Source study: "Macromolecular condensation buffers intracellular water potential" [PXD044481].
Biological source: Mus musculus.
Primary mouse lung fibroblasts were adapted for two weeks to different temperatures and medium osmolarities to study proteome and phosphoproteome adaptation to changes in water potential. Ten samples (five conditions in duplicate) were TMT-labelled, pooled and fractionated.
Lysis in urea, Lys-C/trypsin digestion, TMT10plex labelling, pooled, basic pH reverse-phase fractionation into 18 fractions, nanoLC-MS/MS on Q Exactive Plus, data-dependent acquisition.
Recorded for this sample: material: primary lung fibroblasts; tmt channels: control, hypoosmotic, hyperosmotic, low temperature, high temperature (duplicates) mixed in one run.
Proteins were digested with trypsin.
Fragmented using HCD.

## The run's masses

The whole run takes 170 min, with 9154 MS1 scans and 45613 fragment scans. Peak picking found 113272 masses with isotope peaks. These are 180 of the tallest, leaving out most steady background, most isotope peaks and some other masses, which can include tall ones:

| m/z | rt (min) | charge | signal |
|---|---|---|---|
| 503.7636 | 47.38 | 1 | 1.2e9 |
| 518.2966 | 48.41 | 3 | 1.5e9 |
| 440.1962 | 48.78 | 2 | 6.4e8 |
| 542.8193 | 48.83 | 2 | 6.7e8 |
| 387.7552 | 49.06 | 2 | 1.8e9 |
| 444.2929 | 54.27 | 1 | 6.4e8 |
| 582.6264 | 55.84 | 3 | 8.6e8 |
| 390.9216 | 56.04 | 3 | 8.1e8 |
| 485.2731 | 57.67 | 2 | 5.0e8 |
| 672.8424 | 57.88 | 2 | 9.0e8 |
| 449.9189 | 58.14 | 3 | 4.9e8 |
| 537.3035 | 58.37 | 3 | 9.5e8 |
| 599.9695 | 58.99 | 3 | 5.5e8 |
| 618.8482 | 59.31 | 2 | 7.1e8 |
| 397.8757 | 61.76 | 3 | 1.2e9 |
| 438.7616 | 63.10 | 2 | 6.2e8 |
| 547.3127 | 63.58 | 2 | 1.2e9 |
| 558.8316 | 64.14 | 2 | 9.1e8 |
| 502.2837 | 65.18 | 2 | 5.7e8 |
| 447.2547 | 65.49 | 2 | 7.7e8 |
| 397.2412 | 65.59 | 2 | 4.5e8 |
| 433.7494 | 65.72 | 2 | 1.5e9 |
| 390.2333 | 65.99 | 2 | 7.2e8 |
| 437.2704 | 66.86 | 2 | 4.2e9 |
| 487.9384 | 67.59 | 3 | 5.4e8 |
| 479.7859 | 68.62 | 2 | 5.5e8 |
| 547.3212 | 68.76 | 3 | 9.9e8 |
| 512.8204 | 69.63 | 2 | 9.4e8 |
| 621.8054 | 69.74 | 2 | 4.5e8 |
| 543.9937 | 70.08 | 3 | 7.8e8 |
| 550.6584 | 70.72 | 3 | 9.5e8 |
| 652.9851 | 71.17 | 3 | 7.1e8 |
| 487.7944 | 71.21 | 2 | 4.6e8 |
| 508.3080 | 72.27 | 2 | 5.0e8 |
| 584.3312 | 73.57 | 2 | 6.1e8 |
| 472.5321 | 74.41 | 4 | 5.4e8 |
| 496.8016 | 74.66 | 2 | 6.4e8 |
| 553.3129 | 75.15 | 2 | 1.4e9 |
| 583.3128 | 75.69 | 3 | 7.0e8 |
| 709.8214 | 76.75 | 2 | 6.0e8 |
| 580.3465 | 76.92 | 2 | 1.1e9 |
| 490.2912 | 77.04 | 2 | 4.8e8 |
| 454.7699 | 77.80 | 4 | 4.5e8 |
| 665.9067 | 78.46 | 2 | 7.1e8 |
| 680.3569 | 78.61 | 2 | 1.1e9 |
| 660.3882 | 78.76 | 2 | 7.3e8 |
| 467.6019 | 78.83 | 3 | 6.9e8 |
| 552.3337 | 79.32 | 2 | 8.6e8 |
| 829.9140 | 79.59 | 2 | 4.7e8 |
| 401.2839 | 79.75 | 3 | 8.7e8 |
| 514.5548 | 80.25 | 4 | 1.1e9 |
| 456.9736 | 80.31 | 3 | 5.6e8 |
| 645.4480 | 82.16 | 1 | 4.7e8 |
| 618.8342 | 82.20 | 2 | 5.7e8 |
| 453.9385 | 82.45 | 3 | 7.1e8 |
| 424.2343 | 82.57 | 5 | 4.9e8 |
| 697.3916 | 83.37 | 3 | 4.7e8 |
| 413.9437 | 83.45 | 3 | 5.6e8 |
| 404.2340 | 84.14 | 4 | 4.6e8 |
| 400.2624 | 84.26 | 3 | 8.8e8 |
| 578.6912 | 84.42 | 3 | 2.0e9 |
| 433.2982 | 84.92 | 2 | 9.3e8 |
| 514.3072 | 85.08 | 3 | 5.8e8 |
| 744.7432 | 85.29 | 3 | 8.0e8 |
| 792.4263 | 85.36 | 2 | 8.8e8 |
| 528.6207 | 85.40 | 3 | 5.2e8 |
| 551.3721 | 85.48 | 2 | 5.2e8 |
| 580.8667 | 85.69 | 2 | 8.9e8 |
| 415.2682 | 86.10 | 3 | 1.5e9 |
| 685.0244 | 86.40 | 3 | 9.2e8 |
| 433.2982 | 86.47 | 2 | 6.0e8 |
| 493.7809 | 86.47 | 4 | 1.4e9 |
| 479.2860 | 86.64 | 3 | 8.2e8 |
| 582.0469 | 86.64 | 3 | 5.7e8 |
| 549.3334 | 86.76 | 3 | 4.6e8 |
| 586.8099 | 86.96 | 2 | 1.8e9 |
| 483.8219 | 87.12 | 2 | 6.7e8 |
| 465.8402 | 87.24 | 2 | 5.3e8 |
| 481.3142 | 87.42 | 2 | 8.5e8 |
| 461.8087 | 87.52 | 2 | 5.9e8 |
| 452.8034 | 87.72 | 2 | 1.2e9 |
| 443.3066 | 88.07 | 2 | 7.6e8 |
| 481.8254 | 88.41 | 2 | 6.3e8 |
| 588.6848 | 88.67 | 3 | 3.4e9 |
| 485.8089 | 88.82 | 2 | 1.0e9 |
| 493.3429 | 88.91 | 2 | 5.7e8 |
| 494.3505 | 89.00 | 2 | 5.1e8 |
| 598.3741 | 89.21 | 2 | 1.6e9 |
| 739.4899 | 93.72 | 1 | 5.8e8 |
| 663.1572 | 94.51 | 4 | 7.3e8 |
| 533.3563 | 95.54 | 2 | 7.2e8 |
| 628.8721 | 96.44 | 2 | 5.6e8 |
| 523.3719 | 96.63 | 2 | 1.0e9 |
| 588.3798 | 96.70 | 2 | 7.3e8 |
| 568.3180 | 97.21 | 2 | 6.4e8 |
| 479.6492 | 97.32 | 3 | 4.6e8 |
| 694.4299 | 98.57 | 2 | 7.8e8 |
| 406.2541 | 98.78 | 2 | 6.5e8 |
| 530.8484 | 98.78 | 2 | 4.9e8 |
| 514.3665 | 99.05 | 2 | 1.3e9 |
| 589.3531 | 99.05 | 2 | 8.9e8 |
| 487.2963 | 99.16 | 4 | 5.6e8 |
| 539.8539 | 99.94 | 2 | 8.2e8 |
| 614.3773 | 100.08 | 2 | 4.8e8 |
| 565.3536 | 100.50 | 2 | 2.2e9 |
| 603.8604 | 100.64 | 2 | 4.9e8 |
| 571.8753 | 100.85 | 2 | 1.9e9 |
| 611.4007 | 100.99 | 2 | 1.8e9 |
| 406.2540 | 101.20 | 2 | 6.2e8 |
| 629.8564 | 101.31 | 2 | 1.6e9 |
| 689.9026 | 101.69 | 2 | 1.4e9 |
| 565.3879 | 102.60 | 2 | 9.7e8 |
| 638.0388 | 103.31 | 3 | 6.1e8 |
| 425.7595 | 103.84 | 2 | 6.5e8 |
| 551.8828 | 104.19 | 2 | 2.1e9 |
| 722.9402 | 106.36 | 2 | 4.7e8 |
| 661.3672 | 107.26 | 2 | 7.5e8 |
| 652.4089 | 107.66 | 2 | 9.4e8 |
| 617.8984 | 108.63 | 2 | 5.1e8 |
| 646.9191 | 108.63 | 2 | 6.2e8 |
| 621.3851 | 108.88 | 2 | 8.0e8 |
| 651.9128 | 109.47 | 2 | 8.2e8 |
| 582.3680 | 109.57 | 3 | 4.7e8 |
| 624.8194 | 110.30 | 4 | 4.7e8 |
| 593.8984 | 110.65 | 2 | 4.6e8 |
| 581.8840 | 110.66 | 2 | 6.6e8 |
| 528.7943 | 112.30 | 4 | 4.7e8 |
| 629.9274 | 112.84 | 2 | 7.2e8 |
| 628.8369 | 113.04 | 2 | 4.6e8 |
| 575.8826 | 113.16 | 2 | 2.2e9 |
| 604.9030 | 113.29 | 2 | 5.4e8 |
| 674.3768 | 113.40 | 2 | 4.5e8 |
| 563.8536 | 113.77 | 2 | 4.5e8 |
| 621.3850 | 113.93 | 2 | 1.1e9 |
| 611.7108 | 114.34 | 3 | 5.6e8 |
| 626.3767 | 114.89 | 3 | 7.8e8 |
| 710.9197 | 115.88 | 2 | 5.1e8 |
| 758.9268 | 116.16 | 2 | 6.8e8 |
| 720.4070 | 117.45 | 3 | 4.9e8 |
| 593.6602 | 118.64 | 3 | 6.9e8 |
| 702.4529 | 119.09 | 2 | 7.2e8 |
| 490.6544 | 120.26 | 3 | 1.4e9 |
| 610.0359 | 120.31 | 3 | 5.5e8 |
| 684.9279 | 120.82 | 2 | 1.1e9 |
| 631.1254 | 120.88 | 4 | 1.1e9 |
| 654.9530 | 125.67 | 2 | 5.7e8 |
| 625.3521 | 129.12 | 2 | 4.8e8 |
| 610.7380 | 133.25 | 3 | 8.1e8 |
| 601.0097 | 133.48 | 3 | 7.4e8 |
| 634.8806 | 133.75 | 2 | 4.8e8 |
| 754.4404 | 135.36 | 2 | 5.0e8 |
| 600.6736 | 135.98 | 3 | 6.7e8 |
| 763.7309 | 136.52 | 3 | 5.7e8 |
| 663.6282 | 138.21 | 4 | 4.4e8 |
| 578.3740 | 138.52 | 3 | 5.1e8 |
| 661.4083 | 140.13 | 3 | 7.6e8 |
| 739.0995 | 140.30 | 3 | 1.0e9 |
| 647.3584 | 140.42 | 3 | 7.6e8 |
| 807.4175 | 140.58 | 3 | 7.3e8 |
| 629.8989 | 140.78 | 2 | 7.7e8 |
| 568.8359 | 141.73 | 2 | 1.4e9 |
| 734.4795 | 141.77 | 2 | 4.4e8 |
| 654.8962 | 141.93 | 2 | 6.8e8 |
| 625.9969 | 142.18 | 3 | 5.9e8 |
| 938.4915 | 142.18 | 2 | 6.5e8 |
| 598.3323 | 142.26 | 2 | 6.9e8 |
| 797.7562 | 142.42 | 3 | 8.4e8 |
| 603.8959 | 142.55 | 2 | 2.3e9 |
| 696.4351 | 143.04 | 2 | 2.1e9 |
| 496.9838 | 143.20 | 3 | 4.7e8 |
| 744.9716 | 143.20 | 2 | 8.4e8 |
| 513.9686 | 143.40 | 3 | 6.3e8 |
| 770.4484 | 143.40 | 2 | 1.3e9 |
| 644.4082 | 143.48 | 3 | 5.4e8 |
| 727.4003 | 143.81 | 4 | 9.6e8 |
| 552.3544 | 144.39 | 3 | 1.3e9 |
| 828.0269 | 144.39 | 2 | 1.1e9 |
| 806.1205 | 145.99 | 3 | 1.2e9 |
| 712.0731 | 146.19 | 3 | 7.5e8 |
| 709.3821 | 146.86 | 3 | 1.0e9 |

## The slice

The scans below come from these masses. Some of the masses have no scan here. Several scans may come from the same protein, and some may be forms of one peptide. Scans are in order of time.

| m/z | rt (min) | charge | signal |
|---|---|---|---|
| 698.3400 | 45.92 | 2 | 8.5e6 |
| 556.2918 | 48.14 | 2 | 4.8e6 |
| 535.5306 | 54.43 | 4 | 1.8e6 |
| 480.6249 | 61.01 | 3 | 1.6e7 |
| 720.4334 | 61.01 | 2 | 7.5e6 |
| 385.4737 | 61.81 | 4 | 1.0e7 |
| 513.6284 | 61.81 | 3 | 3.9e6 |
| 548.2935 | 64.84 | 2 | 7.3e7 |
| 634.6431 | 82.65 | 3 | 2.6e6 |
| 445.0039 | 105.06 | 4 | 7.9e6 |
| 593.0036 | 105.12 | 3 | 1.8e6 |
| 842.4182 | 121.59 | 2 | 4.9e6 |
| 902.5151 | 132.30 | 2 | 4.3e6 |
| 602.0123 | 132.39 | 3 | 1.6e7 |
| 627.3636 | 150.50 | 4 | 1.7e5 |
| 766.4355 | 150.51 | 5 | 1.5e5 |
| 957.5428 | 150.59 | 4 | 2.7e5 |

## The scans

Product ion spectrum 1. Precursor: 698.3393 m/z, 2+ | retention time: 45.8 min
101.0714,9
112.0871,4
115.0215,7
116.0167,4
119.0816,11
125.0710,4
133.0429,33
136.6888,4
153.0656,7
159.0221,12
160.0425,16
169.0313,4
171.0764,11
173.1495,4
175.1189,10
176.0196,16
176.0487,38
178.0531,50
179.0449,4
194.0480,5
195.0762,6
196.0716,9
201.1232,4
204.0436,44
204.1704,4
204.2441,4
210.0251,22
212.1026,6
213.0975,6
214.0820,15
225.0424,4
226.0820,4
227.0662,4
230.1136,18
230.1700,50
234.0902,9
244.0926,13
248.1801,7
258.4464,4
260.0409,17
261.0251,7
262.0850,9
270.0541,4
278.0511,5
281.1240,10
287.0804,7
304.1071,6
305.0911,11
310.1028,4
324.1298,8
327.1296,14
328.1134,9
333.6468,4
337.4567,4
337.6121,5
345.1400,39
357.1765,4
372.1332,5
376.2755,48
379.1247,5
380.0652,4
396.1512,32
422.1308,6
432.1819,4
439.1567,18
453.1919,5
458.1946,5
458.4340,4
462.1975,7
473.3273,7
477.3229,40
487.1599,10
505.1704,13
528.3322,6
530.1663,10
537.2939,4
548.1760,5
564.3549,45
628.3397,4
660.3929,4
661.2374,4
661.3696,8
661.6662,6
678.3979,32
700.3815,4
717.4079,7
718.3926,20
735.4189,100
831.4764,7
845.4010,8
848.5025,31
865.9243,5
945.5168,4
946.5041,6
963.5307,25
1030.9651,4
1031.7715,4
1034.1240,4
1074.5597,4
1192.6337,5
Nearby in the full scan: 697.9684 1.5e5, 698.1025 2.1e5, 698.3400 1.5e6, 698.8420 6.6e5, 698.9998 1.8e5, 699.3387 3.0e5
Best candidate: unassigned

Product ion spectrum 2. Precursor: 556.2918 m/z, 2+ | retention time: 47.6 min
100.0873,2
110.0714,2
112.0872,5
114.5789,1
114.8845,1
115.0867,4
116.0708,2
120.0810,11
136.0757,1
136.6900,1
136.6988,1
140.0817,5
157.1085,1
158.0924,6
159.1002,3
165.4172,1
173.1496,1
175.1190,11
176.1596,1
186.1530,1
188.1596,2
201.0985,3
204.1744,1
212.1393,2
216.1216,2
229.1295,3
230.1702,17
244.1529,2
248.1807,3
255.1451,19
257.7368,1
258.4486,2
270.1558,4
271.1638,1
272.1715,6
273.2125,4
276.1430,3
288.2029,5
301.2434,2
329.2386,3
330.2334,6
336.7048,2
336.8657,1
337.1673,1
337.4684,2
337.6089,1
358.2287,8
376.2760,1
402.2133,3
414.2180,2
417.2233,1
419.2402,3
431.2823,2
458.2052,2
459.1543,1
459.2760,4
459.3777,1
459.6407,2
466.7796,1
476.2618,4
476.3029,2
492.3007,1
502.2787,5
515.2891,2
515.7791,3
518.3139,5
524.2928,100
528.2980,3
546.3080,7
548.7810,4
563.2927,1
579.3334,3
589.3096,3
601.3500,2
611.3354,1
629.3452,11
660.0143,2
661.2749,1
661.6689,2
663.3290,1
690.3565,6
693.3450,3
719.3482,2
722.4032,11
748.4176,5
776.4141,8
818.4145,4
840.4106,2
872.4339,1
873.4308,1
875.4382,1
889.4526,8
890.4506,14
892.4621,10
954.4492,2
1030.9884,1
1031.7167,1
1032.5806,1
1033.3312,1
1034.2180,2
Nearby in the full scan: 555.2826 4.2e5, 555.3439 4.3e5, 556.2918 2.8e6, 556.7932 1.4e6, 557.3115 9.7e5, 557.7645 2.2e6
Best candidate: (+229.16)-QTSM(+15.99)FPR
Certainty: near certain
From: Aspartate--tRNA ligase, cytoplasmic (Dars1, Q922B2)
Matched peaks:
| m/z | ion |
|---|---|
| 112.0872 | imm. R-NH3 |
| 120.0810 | imm. F |
| 157.1085 | y1-H2O |
| 158.0924 | y1-NH3 |
| 175.1190 | y1 |
| 230.1702 | cleaved tag |
| 255.1451 | y2-NH3 |
| 272.1715 | y2 |
| 330.2334 | a1 |
| 358.2287 | b1 |
| 402.2133 | y3-NH3 |
| 419.2402 | y3 |
| 431.2823 | a2 |
| 459.2760 | b2 |
| 502.2787 | y4-CH4SO |
| 518.3139 | a3 |
| 524.2928 | precursor-CH4SO²⁺ |
| 528.2980 | b3-H2O |
| 546.3080 | b3 |
| 589.3096 | y5-CH4SO |
| 629.3452 | b4-CH4SO |
| 690.3565 | y6-CH4SO |
| 693.3450 | b4 |
| 776.4141 | b5-CH4SO |
| 840.4106 | b5 |

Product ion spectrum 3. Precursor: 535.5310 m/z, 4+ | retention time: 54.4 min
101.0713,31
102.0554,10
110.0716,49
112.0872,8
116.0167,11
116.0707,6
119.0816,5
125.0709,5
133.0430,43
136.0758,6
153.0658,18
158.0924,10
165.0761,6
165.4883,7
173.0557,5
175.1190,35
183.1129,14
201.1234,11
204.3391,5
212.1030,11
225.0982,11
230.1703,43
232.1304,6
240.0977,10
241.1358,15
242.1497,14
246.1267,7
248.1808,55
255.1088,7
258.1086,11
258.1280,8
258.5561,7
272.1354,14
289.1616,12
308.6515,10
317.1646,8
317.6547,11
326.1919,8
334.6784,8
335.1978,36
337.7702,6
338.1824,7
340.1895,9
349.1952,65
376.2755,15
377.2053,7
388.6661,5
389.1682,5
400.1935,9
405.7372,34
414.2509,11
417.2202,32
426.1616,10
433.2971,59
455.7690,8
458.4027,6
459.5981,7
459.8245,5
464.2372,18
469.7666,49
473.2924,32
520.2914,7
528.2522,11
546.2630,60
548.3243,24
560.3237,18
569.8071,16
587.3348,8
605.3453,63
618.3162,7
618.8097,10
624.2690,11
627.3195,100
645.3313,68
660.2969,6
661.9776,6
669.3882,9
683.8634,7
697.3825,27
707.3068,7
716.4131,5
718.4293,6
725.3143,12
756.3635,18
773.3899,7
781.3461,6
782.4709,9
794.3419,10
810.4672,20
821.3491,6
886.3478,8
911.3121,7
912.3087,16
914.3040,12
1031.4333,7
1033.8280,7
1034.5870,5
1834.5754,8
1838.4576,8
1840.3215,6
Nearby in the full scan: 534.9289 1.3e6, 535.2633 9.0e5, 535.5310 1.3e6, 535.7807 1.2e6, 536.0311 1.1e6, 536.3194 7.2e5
Best candidate: K(+229.16)DSHLQEADLQVEQNR
Certainty: likely
Also possible: (+229.16)-KDSHLQEADLQVEQNR (long shot)
From: Rho GTPase-activating protein 10 (Arhgap10, Q6Y5D8)
Matched peaks, taking the likeliest candidate:
| m/z | ion |
|---|---|
| 101.0713 | imm. Q |
| 102.0554 | imm. E |
| 110.0716 | imm. H |
| 112.0872 | imm. R-NH3 |
| 158.0924 | y1-NH3 |
| 175.1190 | y1 |
| 225.0982 | int SH |
| 230.1703 | cleaved tag |
| 240.0977 | int QE-H2O |
| 242.1497 | int LQ |
| 258.1086 | int QE |
| 272.1354 | y2-NH3 |
| 289.1616 | y2 |
| 338.1824 | int SHL |
| 340.1895 | b4-H2O²⁺ |
| 349.1952 | b4²⁺ |
| 400.1935 | y3-NH3 |
| 405.7372 | b5²⁺ |
| 417.2202 | y3 |
| 469.7666 | b6²⁺ |
| 473.2924 | b2 |
| 528.2522 | y4-H2O |
| 546.2630 | y4 |
| 560.3237 | b3 |
| 569.8071 | b8²⁺ |
| 618.3162 | b9-H2O²⁺ |
| 618.8097 | b9-NH3²⁺ |
| 627.3195 | b9²⁺ |
| 645.3313 | y5 |
| 669.3882 | a4 |
| 683.8634 | b10²⁺ |
| 697.3825 | b4 |
| 756.3635 | y6-NH3 |
| 773.3899 | y6 |
| 782.4709 | a5 |
| 810.4672 | b5 |

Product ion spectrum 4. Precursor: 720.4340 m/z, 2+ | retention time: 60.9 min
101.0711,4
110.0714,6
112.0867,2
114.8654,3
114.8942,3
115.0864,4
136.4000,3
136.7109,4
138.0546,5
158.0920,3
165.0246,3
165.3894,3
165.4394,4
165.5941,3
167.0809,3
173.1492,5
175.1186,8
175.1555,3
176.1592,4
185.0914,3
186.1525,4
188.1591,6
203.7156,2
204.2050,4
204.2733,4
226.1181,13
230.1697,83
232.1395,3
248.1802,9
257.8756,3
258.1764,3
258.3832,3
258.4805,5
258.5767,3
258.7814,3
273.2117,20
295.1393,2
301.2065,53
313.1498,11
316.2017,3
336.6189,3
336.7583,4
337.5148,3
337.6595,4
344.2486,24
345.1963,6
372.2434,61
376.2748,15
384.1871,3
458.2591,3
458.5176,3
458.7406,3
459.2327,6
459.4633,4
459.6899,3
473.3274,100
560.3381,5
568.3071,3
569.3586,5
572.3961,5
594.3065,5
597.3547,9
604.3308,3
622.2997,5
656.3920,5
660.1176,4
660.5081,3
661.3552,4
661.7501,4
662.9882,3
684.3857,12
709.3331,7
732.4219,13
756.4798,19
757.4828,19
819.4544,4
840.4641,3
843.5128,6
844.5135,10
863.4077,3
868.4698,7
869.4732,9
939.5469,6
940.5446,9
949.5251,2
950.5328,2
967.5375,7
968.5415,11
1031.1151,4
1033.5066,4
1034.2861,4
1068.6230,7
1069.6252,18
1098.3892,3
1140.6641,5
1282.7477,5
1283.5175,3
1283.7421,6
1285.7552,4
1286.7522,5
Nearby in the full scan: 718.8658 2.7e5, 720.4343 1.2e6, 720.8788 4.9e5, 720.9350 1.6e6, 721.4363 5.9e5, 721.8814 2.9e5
Best candidate: (+229.16)-AAPQSPSVPK(+229.16)
Certainty: near certain
From: Nuclear pore complex protein Nup155 (Nup155, Q99P88)
Matched peaks:
| m/z | ion |
|---|---|
| 101.0711 | imm. Q |
| 167.0809 | int SP-H2O |
| 185.0914 | int SP |
| 226.1181 | int PQ |
| 230.1697 | cleaved tag |
| 273.2117 | a1 |
| 295.1393 | int PQS-H2O |
| 301.2065 | b1 |
| 313.1498 | int PQS |
| 344.2486 | a2 |
| 372.2434 | b2 |
| 376.2748 | y1 |
| 384.1871 | int APQS |
| 473.3274 | y2 |
| 569.3586 | a4 |
| 572.3961 | y3 |
| 597.3547 | b4 |
| 656.3920 | a5 |
| 684.3857 | b5 |
| 756.4798 | y5 |
| 843.5128 | y6 |
| 868.4698 | b7 |
| 939.5469 | a8 |
| 949.5251 | b8-H2O |
| 950.5328 | b8-H2O isotope |
| 967.5375 | b8 |
| 1068.6230 | y8 |

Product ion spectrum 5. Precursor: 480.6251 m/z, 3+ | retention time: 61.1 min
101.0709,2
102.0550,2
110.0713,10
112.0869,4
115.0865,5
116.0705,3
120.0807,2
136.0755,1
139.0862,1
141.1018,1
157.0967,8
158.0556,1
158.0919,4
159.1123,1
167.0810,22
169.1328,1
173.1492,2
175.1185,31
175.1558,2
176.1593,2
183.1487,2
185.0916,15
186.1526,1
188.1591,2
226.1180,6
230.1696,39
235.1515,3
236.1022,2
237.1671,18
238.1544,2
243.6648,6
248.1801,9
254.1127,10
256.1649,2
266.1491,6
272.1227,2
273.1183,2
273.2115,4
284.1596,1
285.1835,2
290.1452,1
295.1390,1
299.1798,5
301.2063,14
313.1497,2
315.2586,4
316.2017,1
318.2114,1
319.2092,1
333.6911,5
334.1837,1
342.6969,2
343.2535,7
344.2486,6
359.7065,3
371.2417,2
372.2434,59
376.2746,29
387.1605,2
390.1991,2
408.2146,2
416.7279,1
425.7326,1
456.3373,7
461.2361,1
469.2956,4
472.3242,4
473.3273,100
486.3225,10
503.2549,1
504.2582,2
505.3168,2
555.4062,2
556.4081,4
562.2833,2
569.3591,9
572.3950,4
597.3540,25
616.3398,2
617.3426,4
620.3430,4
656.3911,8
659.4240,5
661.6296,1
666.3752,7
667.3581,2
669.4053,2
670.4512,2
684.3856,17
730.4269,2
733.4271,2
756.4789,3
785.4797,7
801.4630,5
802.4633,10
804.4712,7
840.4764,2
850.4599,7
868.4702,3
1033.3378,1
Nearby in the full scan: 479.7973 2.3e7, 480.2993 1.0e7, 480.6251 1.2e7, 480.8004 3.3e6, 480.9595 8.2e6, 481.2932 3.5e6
The same neutral mass as scan 4, in a different charge state and at about the same time. The peaks in common include scan 4's b2, b4, b5, b7, y1, y2, y3 and y5.
Best candidate: (+229.16)-AAPQSPSVPK(+229.16)
Certainty: near certain
From: Nuclear pore complex protein Nup155 (Nup155, Q99P88)
Matched peaks:
| m/z | ion |
|---|---|
| 101.0709 | imm. Q |
| 157.0967 | int SP-CO |
| 167.0810 | int SP-H2O |
| 185.0916 | int SP |
| 226.1180 | int PQ |
| 230.1696 | cleaved tag |
| 237.1671 | y2²⁺ |
| 254.1127 | int SPS-H2O |
| 266.1491 | int PSV-H2O |
| 272.1227 | int SPS |
| 273.2115 | a1 |
| 284.1596 | int PSV |
| 295.1390 | int PQS-H2O |
| 301.2063 | b1 |
| 313.1497 | int PQS |
| 344.2486 | a2 |
| 372.2434 | b2 |
| 376.2746 | y1 |
| 469.2956 | b3 |
| 473.3273 | y2 |
| 569.3591 | a4 |
| 572.3950 | y3 |
| 597.3540 | b4 |
| 656.3911 | a5 |
| 659.4240 | y4 |
| 666.3752 | b5-H2O |
| 667.3581 | b5-NH3 |
| 684.3856 | b5 |
| 756.4789 | y5 |
| 840.4764 | a7 |
| 850.4599 | b7-H2O |
| 868.4702 | b7 |

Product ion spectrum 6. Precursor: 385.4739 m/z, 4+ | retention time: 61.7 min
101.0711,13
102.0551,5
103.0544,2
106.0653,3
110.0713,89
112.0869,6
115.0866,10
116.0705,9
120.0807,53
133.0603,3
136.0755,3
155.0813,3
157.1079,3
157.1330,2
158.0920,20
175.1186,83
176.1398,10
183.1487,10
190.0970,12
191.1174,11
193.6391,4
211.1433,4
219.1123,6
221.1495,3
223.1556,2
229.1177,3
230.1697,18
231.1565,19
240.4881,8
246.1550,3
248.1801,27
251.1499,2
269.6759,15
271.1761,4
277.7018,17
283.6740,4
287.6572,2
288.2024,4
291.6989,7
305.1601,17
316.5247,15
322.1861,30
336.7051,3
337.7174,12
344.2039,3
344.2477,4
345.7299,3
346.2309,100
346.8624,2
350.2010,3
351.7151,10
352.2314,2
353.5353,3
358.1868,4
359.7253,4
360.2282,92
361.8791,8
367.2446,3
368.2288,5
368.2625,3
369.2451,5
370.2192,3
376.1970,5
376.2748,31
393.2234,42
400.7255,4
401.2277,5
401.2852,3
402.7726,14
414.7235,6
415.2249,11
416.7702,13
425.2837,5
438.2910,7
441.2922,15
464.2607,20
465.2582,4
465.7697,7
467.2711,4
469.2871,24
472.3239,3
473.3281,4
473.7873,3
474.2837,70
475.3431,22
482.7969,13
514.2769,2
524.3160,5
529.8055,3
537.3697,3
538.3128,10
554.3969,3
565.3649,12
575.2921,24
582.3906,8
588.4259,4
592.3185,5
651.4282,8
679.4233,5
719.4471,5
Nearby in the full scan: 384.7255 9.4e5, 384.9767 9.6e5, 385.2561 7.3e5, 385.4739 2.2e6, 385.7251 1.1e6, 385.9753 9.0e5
Best candidate: (+229.16)-RPVHLDQAAFR
Certainty: near certain
From: 5'-3' exoribonuclease 2 (Xrn2, Q9DBR1)
Matched peaks:
| m/z | ion |
|---|---|
| 101.0711 | imm. Q |
| 110.0713 | imm. H |
| 112.0869 | imm. R-NH3 |
| 120.0807 | imm. F |
| 157.1079 | y1-H2O |
| 158.0920 | y1-NH3 |
| 175.1186 | y1 |
| 191.1174 | int AF-CO |
| 193.6391 | b1²⁺ |
| 219.1123 | int AF |
| 223.1556 | int HL-CO |
| 229.1177 | int LD |
| 230.1697 | cleaved tag |
| 240.4881 | b4³⁺ |
| 251.1499 | int HL |
| 291.6989 | b3²⁺ |
| 305.1601 | y2-NH3 |
| 316.5247 | b6³⁺ |
| 322.1861 | y2 |
| 351.7151 | b4-NH3²⁺ |
| 360.2282 | b4²⁺ |
| 376.1970 | y3-NH3 |
| 393.2234 | y3 |
| 416.7702 | b5²⁺ |
| 464.2607 | y4 |
| 465.7697 | b6-NH3²⁺ |
| 474.2837 | b6²⁺ |
| 538.3128 | b7²⁺ |
| 554.3969 | a3 |
| 565.3649 | b3-NH3 |
| 575.2921 | y5-NH3 |
| 582.3906 | b3 |
| 592.3185 | y5 |
| 719.4471 | b4 |

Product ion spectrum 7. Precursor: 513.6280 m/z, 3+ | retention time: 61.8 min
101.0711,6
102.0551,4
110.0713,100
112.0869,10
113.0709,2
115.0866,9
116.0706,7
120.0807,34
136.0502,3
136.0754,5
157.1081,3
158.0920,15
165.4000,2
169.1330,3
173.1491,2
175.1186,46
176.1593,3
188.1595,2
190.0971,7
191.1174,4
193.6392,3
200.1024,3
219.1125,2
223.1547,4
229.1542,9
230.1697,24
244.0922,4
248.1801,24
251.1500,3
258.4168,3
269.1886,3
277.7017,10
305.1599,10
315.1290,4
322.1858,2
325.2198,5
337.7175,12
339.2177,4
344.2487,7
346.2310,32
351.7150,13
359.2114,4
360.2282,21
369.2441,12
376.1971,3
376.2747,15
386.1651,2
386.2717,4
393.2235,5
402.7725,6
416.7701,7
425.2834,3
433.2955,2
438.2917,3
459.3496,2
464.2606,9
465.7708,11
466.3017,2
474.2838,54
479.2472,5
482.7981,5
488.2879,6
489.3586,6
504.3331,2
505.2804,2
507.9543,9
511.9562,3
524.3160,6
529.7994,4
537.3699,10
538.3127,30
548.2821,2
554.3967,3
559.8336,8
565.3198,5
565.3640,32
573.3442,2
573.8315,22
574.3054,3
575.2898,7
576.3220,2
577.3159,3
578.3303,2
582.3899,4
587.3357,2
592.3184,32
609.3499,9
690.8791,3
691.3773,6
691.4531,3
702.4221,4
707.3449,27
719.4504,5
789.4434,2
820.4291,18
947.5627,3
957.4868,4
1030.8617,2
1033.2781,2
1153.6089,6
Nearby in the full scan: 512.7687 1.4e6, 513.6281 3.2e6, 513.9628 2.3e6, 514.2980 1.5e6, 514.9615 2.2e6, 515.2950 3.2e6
Same neutral mass as scan 6, in a different charge state and at about the same time. The peaks in common include scan 6's b5²⁺, b6²⁺, b7²⁺, y1, y2, y3, y4 and y5.
Best candidate: (+229.16)-RPVHLDQAAFR
Certainty: near certain
From: 5'-3' exoribonuclease 2 (Xrn2, Q9DBR1)
Matched peaks:
| m/z | ion |
|---|---|
| 101.0711 | imm. Q |
| 110.0713 | imm. H |
| 112.0869 | imm. R-NH3 |
| 120.0807 | imm. F |
| 157.1081 | y1-H2O |
| 158.0920 | y1-NH3 |
| 175.1186 | y1 |
| 191.1174 | int AF-CO |
| 193.6392 | b1²⁺ |
| 200.1024 | int QA |
| 219.1125 | int AF |
| 223.1547 | int HL-CO |
| 230.1697 | cleaved tag |
| 244.0922 | int DQ |
| 251.1500 | int HL |
| 305.1599 | y2-NH3 |
| 315.1290 | int DQA |
| 322.1858 | y2 |
| 351.7150 | b4-NH3²⁺ |
| 360.2282 | b4²⁺ |
| 376.1971 | y3-NH3 |
| 386.1651 | int DQAA |
| 386.2717 | b1 |
| 393.2235 | y3 |
| 416.7701 | b5²⁺ |
| 464.2606 | y4 |
| 465.7708 | b6-NH3²⁺ |
| 474.2838 | b6²⁺ |
| 479.2472 | y8²⁺ |
| 507.9543 | precursor-NH3³⁺ |
| 529.7994 | b7-NH3²⁺ |
| 538.3127 | b7²⁺ |
| 554.3967 | a3 |
| 565.3198 | b8-NH3²⁺ |
| 565.3640 | b3-NH3 |
| 573.8315 | b8²⁺ |
| 575.2898 | y5-NH3 |
| 582.3899 | b3 |
| 592.3184 | y5 |
| 609.3499 | b9²⁺ |
| 691.4531 | a4 |
| 702.4221 | b4-NH3 |
| 707.3449 | y6 |
| 719.4504 | b4 |
| 820.4291 | y7 |
| 947.5627 | b6 |
| 957.4868 | y8 |
| 1153.6089 | y10 |

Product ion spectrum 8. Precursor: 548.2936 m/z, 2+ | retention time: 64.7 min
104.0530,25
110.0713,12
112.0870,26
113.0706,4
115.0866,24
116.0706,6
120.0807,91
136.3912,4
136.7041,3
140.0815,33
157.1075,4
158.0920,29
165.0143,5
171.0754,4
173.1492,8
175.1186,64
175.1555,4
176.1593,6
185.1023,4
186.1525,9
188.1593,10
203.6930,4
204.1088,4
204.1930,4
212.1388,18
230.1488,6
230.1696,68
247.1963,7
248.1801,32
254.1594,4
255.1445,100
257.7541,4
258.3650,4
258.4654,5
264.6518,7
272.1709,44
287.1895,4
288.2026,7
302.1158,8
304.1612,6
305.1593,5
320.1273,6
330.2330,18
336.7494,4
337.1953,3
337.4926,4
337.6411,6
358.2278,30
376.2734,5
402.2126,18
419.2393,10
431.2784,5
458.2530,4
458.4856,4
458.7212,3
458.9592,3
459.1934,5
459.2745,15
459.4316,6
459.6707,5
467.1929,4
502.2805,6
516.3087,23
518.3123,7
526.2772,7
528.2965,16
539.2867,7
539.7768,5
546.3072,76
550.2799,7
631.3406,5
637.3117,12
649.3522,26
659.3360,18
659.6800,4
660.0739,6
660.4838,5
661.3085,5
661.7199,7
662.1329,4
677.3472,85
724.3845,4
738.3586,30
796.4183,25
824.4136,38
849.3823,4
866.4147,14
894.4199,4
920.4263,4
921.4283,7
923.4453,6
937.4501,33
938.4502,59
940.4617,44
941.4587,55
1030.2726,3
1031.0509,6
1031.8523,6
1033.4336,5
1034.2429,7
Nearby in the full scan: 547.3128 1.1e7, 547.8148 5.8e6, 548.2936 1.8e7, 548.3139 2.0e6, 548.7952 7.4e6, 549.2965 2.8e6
Compared with scan 2, the neutral mass is about 16.00 Da lighter. Shared peaks include scan 2's b1, b2, b3, y1, y2 and y3. Moved by the same mass: scan 2's b4 to 677.3472, b5 to 824.4136.
Best candidate: (+229.16)-QTSMFPR
Certainty: near certain
From: Aspartate--tRNA ligase, cytoplasmic (Dars1, Q922B2)
Matched peaks:
| m/z | ion |
|---|---|
| 104.0530 | imm. M |
| 112.0870 | imm. R-NH3 |
| 120.0807 | imm. F |
| 157.1075 | y1-H2O |
| 158.0920 | y1-NH3 |
| 175.1186 | y1 |
| 230.1696 | cleaved tag |
| 254.1594 | y2-H2O |
| 255.1445 | y2-NH3 |
| 272.1709 | y2 |
| 302.1158 | int TSM-H2O |
| 320.1273 | int TSM |
| 330.2330 | a1 |
| 358.2278 | b1 |
| 402.2126 | y3-NH3 |
| 419.2393 | y3 |
| 431.2784 | a2 |
| 459.2745 | b2 |
| 467.1929 | int TSMF |
| 518.3123 | a3 |
| 528.2965 | b3-H2O |
| 539.2867 | precursor-H2O²⁺ |
| 539.7768 | precursor-NH3²⁺ |
| 546.3072 | b3 |
| 550.2799 | y4 |
| 637.3117 | y5 |
| 649.3522 | a4 |
| 659.3360 | b4-H2O |
| 677.3472 | b4 |
| 738.3586 | y6 |
| 796.4183 | a5 |
| 824.4136 | b5 |

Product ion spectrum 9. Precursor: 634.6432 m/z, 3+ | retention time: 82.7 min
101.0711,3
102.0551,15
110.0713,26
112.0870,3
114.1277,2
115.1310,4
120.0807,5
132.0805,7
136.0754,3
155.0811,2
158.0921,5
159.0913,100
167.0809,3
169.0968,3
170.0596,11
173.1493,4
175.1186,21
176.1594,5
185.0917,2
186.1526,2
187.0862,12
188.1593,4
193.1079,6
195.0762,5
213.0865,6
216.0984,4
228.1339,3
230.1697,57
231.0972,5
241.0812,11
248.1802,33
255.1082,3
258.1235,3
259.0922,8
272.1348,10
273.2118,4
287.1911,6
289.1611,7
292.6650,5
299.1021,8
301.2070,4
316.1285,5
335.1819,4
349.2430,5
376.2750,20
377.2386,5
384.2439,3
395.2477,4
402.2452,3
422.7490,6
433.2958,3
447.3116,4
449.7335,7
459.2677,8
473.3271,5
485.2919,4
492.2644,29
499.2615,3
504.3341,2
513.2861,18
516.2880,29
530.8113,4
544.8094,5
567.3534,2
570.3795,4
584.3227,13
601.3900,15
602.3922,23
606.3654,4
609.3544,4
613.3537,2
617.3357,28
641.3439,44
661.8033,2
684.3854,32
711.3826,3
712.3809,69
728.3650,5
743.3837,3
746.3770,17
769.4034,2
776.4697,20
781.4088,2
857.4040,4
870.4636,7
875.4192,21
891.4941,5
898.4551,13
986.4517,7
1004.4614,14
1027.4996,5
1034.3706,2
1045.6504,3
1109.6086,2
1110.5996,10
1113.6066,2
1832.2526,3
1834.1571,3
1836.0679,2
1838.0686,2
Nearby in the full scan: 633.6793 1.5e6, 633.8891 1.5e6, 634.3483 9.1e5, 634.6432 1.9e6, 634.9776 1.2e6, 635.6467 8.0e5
Best candidate: (+229.16)-GPEAGAWEEETGGLNR
Certainty: near certain
From: Ras and Rab interactor 1 (Rin1, Q921Q7)
Matched peaks:
| m/z | ion |
|---|---|
| 102.0551 | imm. E |
| 112.0870 | imm. R-NH3 |
| 158.0921 | y1-NH3 |
| 159.0913 | imm. W |
| 175.1186 | y1 |
| 213.0865 | int ET-H2O |
| 216.0984 | int TGG |
| 228.1339 | int LN |
| 230.1697 | cleaved tag |
| 231.0972 | int ET |
| 241.0812 | int EE-H2O |
| 258.1235 | int AW |
| 259.0922 | int EE |
| 272.1348 | y2-NH3 |
| 287.1911 | b1 |
| 289.1611 | y2 |
| 316.1285 | int WE |
| 384.2439 | b2 |
| 402.2452 | y3 |
| 459.2677 | y4 |
| 485.2919 | a3 |
| 499.2615 | y5-NH3 |
| 513.2861 | b3 |
| 516.2880 | y5 |
| 584.3227 | b4 |
| 613.3537 | a5 |
| 617.3357 | y6 |
| 641.3439 | b5 |
| 684.3854 | a6 |
| 712.3809 | b6 |
| 728.3650 | y7-H2O |
| 746.3770 | y7 |
| 857.4040 | y8-H2O |
| 870.4636 | a7 |
| 875.4192 | y8 |
| 898.4551 | b7 |
| 986.4517 | y9-H2O |
| 1004.4614 | y9 |
| 1027.4996 | b8 |

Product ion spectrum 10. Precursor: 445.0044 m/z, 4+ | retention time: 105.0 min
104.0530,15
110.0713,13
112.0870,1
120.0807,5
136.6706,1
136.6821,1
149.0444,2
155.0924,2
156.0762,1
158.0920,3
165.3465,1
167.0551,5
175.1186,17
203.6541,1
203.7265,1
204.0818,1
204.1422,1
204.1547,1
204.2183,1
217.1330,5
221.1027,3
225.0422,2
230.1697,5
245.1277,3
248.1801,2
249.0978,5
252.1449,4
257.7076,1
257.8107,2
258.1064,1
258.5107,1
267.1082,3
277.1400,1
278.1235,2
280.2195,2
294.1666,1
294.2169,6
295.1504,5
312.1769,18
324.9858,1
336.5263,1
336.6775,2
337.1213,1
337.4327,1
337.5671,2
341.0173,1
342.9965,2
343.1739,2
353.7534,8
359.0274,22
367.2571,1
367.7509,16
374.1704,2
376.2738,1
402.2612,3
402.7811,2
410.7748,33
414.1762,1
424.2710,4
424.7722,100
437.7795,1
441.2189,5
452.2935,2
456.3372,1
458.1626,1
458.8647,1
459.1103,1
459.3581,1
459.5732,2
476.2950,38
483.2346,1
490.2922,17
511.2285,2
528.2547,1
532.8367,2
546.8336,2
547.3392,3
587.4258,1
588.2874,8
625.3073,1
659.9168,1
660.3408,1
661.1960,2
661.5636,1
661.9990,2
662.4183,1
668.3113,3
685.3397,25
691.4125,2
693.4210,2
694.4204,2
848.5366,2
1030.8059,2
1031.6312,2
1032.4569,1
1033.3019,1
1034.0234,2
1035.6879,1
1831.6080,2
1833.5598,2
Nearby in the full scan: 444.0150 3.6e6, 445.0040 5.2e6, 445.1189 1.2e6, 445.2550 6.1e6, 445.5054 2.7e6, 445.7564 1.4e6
Best candidate: (+229.16)-K(+229.16)FNMIPFEHR
Certainty: near certain
From: Rho GTPase-activating protein 10 (Arhgap10, Q6Y5D8)
Matched peaks:
| m/z | ion |
|---|---|
| 104.0530 | imm. M |
| 110.0713 | imm. H |
| 112.0870 | imm. R-NH3 |
| 120.0807 | imm. F |
| 158.0920 | y1-NH3 |
| 175.1186 | y1 |
| 217.1330 | int PF-CO |
| 230.1697 | cleaved tag |
| 245.1277 | int PF |
| 249.0978 | int EH-H2O |
| 267.1082 | int EH |
| 294.1666 | y2-H2O |
| 294.2169 | b1²⁺ |
| 295.1504 | y2-NH3 |
| 312.1769 | y2 |
| 343.1739 | y5²⁺ |
| 367.7509 | b2²⁺ |
| 374.1704 | int PFE |
| 414.1762 | int FEH |
| 424.7722 | b3²⁺ |
| 441.2189 | y3 |
| 490.2922 | b4²⁺ |
| 511.2285 | int PFEH |
| 546.8336 | b5²⁺ |
| 547.3392 | b5²⁺ isotope |
| 587.4258 | b1 |
| 588.2874 | y4 |
| 668.3113 | y5-NH3 |
| 685.3397 | y5 |
| 848.5366 | b3 |

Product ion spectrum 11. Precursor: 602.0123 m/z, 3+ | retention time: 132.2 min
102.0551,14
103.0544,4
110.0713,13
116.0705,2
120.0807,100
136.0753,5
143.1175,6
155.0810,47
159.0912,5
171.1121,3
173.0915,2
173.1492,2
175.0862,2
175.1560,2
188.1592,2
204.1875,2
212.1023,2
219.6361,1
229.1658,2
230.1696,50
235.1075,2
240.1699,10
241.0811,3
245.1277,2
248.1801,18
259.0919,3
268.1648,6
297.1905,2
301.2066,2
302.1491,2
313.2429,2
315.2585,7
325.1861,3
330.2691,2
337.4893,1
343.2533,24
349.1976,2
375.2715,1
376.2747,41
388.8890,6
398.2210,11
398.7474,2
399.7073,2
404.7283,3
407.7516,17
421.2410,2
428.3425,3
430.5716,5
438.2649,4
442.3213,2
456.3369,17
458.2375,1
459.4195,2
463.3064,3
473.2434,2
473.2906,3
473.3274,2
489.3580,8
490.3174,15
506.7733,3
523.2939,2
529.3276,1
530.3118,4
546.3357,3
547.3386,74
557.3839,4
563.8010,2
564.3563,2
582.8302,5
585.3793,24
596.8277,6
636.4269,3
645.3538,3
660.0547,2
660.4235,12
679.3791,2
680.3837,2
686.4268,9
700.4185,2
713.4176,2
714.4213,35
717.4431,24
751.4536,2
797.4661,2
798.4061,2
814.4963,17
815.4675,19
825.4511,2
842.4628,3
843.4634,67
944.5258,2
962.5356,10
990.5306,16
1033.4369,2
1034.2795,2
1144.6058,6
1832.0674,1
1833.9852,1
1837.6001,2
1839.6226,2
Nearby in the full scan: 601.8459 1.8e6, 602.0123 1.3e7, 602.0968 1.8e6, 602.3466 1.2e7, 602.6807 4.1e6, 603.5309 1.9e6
Best candidate: (+229.16)-LIEEEFPGIGNK(+229.16)
Certainty: near certain
From: Collagenase 3 (Mmp13, P33435)
Matched peaks:
| m/z | ion |
|---|---|
| 102.0551 | imm. E |
| 120.0807 | imm. F |
| 143.1175 | int GI-CO |
| 155.0810 | int PG |
| 171.1121 | int GI |
| 230.1696 | cleaved tag |
| 241.0811 | int EE-H2O |
| 245.1277 | int FP |
| 259.0919 | int EE |
| 268.1648 | int PGI |
| 302.1491 | int FPG |
| 315.2585 | a1 |
| 325.1861 | int PGIG |
| 343.2533 | b1 |
| 376.2747 | y1 |
| 407.7516 | y6²⁺ |
| 428.3425 | a2 |
| 456.3369 | b2 |
| 473.2906 | y2-NH3 |
| 490.3174 | y2 |
| 529.3276 | y3-H2O |
| 530.3118 | y3-NH3 |
| 547.3386 | y3 |
| 557.3839 | a3 |
| 585.3793 | b3 |
| 660.4235 | y4 |
| 686.4268 | a4 |
| 700.4185 | y5-NH3 |
| 714.4213 | b4 |
| 717.4431 | y5 |
| 797.4661 | y6-NH3 |
| 814.4963 | y6 |
| 815.4675 | a5 |
| 825.4511 | b5-H2O |
| 843.4634 | b5 |
| 962.5356 | a6 |
| 990.5306 | b6 |
| 1144.6058 | b8 |

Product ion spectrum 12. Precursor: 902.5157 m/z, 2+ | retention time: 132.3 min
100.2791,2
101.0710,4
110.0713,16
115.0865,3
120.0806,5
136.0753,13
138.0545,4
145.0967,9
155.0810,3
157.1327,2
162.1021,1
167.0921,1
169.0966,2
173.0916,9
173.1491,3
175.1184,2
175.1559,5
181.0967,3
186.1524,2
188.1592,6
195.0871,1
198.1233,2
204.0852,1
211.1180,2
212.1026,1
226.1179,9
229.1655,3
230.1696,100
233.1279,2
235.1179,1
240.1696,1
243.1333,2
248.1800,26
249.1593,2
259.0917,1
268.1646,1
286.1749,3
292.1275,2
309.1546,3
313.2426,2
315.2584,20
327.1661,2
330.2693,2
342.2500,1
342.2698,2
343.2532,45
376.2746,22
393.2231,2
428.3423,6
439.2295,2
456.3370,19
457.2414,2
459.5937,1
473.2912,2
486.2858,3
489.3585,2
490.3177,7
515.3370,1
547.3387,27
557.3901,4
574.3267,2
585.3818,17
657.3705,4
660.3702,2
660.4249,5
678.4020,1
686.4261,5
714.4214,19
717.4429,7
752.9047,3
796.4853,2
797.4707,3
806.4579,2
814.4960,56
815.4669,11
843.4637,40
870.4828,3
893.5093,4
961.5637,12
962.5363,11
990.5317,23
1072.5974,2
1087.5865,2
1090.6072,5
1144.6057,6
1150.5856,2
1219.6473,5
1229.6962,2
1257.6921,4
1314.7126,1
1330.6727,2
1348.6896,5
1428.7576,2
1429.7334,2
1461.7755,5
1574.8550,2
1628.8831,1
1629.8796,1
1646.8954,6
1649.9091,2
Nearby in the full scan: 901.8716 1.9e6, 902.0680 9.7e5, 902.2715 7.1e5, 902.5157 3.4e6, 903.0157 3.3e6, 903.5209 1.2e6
Same neutral mass as scan 11, at another charge and at about the same time. Shared peaks include scan 11's b6, b8, y1, y2, y3, y4, y5 and y6.
Best candidate: (+229.16)-LIEEEFPGIGNK(+229.16)
Certainty: near certain
From: Collagenase 3 (Mmp13, P33435)
Matched peaks:
| m/z | ion |
|---|---|
| 120.0806 | imm. F |
| 155.0810 | int PG |
| 230.1696 | cleaved tag |
| 243.1333 | int IE |
| 259.0917 | int EE |
| 268.1646 | int PGI |
| 315.2584 | a1 |
| 343.2532 | b1 |
| 376.2746 | y1 |
| 428.3423 | a2 |
| 439.2295 | int PGIGN |
| 456.3370 | b2 |
| 473.2912 | y2-NH3 |
| 490.3177 | y2 |
| 547.3387 | y3 |
| 557.3901 | a3 |
| 585.3818 | b3 |
| 660.4249 | y4 |
| 686.4261 | a4 |
| 714.4214 | b4 |
| 717.4429 | y5 |
| 797.4707 | y6-NH3 |
| 814.4960 | y6 |
| 815.4669 | a5 |
| 843.4637 | b5 |
| 893.5093 | precursor-H2O²⁺ |
| 961.5637 | y7 |
| 962.5363 | a6 |
| 990.5317 | b6 |
| 1072.5974 | y8-H2O |
| 1087.5865 | b7 |
| 1090.6072 | y8 |
| 1144.6057 | b8 |
| 1219.6473 | y9 |
| 1229.6962 | a9 |
| 1257.6921 | b9 |
| 1314.7126 | b10 |
| 1330.6727 | y10-H2O |
| 1348.6896 | y10 |
| 1428.7576 | b11 |
| 1461.7755 | y11 |

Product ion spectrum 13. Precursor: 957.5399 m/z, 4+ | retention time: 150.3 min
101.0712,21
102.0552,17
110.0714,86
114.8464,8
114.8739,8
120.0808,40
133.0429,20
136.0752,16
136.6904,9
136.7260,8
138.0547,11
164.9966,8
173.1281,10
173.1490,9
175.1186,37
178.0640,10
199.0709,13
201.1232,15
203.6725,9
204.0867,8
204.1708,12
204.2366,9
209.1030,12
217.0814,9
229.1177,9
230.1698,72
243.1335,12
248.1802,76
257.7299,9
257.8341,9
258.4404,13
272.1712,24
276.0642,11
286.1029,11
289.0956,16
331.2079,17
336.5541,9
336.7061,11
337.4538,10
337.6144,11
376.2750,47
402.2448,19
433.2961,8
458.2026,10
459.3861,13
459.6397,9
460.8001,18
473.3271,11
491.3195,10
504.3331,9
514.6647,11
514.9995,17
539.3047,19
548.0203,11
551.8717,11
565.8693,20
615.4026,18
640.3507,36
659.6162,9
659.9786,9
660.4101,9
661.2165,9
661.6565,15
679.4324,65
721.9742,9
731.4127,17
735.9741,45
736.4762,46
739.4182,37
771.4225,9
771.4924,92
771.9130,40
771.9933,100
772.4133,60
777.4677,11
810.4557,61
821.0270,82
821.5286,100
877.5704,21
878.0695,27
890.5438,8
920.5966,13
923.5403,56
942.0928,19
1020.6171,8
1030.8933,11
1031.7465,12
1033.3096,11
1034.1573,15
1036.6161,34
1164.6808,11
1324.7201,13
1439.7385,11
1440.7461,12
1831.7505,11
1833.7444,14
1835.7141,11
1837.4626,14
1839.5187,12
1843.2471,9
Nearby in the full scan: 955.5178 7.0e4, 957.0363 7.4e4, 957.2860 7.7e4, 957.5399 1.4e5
Best candidate: (+229.16)-SVFK(+229.16)PIVQIAVIESSESLDC(+57.02)QLLAVTHAGVR picked at isotope +2
Certainty: near certain
From: Nuclear pore complex protein Nup155 (Nup155, Q99P88)
Matched peaks:
| m/z | ion |
|---|---|
| 101.0712 | imm. Q |
| 102.0552 | imm. E |
| 110.0714 | imm. H |
| 120.0808 | imm. F |
| 133.0429 | imm. C(cam) |
| 173.1281 | int SL-CO |
| 175.1186 | y1 |
| 199.0709 | int ES-H2O |
| 201.1232 | int SL |
| 209.1030 | int HA |
| 217.0814 | int ES |
| 229.1177 | int LD |
| 230.1698 | cleaved tag |
| 243.1335 | int IE |
| 276.0642 | int DC(+57.02) |
| 289.0956 | int C(+57.02)Q |
| 331.2079 | y3 |
| 402.2448 | y4 |
| 460.8001 | b4²⁺ |
| 539.3047 | y5 |
| 565.8693 | b6²⁺ |
| 615.4026 | b7²⁺ |
| 640.3507 | y6 |
| 679.4324 | b8²⁺ |
| 735.9741 | b9²⁺ |
| 736.4762 | b9²⁺ isotope |
| 739.4182 | y7 |
| 771.4924 | b10²⁺ |
| 771.9933 | b10²⁺ isotope |
| 810.4557 | y8 |
| 821.0270 | b11²⁺ |
| 821.5286 | b11²⁺ isotope |
| 877.5704 | b12²⁺ |
| 878.0695 | b12²⁺ isotope |
| 920.5966 | b4 |
| 923.5403 | y9 |
| 942.0928 | b13²⁺ |
| 1020.6171 | b15-NH3²⁺ |
| 1036.6161 | y10 |
| 1164.6808 | y11 |
| 1324.7201 | y12 |
| 1439.7385 | y13 |
| 1440.7461 | y13 isotope |

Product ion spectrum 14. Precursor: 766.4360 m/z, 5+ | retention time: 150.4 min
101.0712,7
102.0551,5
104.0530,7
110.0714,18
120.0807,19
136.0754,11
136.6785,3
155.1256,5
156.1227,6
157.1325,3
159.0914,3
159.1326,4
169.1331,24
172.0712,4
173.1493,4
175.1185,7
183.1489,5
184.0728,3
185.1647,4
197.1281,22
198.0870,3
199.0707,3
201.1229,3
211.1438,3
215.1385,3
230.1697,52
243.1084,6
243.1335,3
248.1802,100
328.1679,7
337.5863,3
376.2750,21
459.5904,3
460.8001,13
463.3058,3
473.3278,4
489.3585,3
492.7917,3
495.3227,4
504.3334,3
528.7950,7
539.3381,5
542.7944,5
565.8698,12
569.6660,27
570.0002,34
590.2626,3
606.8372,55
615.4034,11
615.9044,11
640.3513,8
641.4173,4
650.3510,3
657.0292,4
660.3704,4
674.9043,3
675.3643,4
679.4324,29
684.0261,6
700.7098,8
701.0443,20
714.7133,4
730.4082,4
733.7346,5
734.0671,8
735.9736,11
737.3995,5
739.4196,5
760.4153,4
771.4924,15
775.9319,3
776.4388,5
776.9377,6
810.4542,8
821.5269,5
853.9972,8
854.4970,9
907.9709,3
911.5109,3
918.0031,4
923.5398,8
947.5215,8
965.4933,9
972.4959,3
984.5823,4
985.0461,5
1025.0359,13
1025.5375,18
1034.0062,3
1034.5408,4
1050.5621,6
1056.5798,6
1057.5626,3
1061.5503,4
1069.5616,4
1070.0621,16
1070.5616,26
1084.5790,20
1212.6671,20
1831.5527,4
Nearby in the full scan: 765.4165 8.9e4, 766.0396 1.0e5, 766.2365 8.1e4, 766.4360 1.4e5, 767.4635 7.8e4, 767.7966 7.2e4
Best candidate: (+229.16)-SVFK(+229.16)PIVQIAVIESSESLDC(+57.02)QLLAVTHAGVR picked at isotope +3
Certainty: very likely
From: Nuclear pore complex protein Nup155 (Nup155, Q99P88)
Matched peaks:
| m/z | ion |
|---|---|
| 101.0712 | imm. Q |
| 102.0551 | imm. E |
| 110.0714 | imm. H |
| 120.0807 | imm. F |
| 175.1185 | y1 |
| 230.1697 | cleaved tag |
| 460.8001 | b4²⁺ |
| 565.8698 | b6²⁺ |
| 615.4034 | b7²⁺ |
| 615.9044 | b7²⁺ isotope |
| 640.3513 | y6 |
| 679.4324 | b8²⁺ |
| 735.9736 | b9²⁺ |
| 739.4196 | y7 |
| 771.4924 | b10²⁺ |
| 810.4542 | y8 |
| 923.5398 | y9 |

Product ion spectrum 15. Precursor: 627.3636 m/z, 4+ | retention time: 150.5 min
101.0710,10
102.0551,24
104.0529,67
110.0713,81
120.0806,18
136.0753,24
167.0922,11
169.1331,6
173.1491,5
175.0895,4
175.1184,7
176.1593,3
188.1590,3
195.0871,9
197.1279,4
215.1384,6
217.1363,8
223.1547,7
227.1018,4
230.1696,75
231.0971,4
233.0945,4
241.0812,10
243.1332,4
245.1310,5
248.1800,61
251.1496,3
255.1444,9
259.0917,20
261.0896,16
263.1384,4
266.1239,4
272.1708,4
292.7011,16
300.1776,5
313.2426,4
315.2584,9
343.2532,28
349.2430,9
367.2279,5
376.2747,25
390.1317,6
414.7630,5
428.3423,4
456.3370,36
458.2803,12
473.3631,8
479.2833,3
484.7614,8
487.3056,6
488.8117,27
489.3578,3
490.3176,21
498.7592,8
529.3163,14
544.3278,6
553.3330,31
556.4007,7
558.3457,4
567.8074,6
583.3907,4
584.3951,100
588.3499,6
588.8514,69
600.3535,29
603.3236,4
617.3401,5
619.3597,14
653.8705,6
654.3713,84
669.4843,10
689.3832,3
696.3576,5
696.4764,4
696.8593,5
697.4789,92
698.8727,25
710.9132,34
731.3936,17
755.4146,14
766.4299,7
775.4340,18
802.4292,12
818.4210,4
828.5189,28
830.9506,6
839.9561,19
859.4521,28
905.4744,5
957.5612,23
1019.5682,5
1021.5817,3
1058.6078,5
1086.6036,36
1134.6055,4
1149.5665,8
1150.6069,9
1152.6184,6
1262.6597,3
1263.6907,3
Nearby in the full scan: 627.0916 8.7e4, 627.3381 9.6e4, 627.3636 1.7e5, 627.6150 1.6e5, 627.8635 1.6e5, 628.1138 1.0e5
Best candidate: (+229.16)-LIQLMEEIMAEK(+229.16)ENK(+229.16)
Certainty: very likely
From: Probable ATP-dependent RNA helicase DDX17 (Ddx17, Q501J6)
Matched peaks:
| m/z | ion |
|---|---|
| 101.0710 | imm. Q |
| 102.0551 | imm. E |
| 104.0529 | imm. M |
| 215.1384 | int EI-CO |
| 217.1363 | int LM-CO |
| 230.1696 | cleaved tag |
| 231.0971 | int EE-CO |
| 233.0945 | int ME-CO |
| 241.0812 | int EE-H2O |
| 243.1332 | int EI |
| 245.1310 | int LM |
| 259.0917 | int EE |
| 261.0896 | int ME |
| 315.2584 | a1 |
| 343.2532 | b1 |
| 376.2747 | y1 |
| 390.1317 | int MEE |
| 428.3423 | a2 |
| 456.3370 | b2 |
| 487.3056 | int EK(+229.16) |
| 488.8117 | y4²⁺ |
| 490.3176 | y2 |
| 544.3278 | y5-H2O²⁺ |
| 553.3330 | y5²⁺ |
| 556.4007 | a3 |
| 558.3457 | int AEK(+229.16) |
| 584.3951 | b3 |
| 588.8514 | y6²⁺ |
| 619.3597 | y3 |
| 654.3713 | y7²⁺ |
| 669.4843 | a4 |
| 689.3832 | int MAEK(+229.16) |
| 697.4789 | b4 |
| 710.9132 | y8²⁺ |
| 766.4299 | y9-H2O²⁺ |
| 775.4340 | y9²⁺ |
| 828.5189 | b5 |
| 830.9506 | y10-H2O²⁺ |
| 839.9561 | y10²⁺ |
| 905.4744 | y11²⁺ |
| 957.5612 | b6 |
| 1058.6078 | a7 |
| 1086.6036 | b7 |

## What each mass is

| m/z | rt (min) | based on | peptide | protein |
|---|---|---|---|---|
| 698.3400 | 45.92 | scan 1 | unknown | - |
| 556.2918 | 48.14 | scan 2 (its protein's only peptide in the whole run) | (+229.16)-QTSM(+15.99)FPR | Dars1 (rests on one peptide) |
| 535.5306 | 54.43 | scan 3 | K(+229.16)DSHLQEADLQVEQNR (site uncertain) | Arhgap10 |
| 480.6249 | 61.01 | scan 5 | (+229.16)-AAPQSPSVPK(+229.16) | Nup155 |
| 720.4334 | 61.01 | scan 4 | (+229.16)-AAPQSPSVPK(+229.16) | Nup155 |
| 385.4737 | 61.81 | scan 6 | (+229.16)-RPVHLDQAAFR | Xrn2 |
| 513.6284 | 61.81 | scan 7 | (+229.16)-RPVHLDQAAFR | Xrn2 |
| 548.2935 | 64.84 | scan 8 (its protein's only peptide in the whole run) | (+229.16)-QTSMFPR | Dars1 (rests on one peptide) |
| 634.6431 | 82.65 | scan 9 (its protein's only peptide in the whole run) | (+229.16)-GPEAGAWEEETGGLNR | Rin1 (rests on one peptide) |
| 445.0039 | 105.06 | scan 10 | (+229.16)-K(+229.16)FNMIPFEHR | Arhgap10 |
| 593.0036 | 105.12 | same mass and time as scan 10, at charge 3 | (+229.16)-K(+229.16)FNMIPFEHR | Arhgap10 |
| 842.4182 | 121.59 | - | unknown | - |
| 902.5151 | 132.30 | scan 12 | (+229.16)-LIEEEFPGIGNK(+229.16) | Mmp13 |
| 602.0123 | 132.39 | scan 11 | (+229.16)-LIEEEFPGIGNK(+229.16) | Mmp13 |
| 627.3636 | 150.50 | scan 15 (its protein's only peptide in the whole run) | (+229.16)-LIQLMEEIMAEK(+229.16)ENK(+229.16) | Ddx17 (rests on one peptide) |
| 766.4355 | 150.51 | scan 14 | (+229.16)-SVFK(+229.16)PIVQIAVIESSESLDC(+57.02)QLLAVTHAGVR picked at isotope +3 | Nup155 |
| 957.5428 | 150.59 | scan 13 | (+229.16)-SVFK(+229.16)PIVQIAVIESSESLDC(+57.02)QLLAVTHAGVR picked at isotope +2 | Nup155 |

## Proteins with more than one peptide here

- Scans 3 and 10: 2 peptides of Rho GTPase-activating protein 10 (Arhgap10, Q6Y5D8). These scans cover residues 156-171 and 299-308 of its 786 residues.
- Scans 4, 5, 13 and 14: 2 peptides of Nuclear pore complex protein Nup155 (Nup155, Q99P88). These scans cover residues 337-367 and 988-997 of its 1391 residues.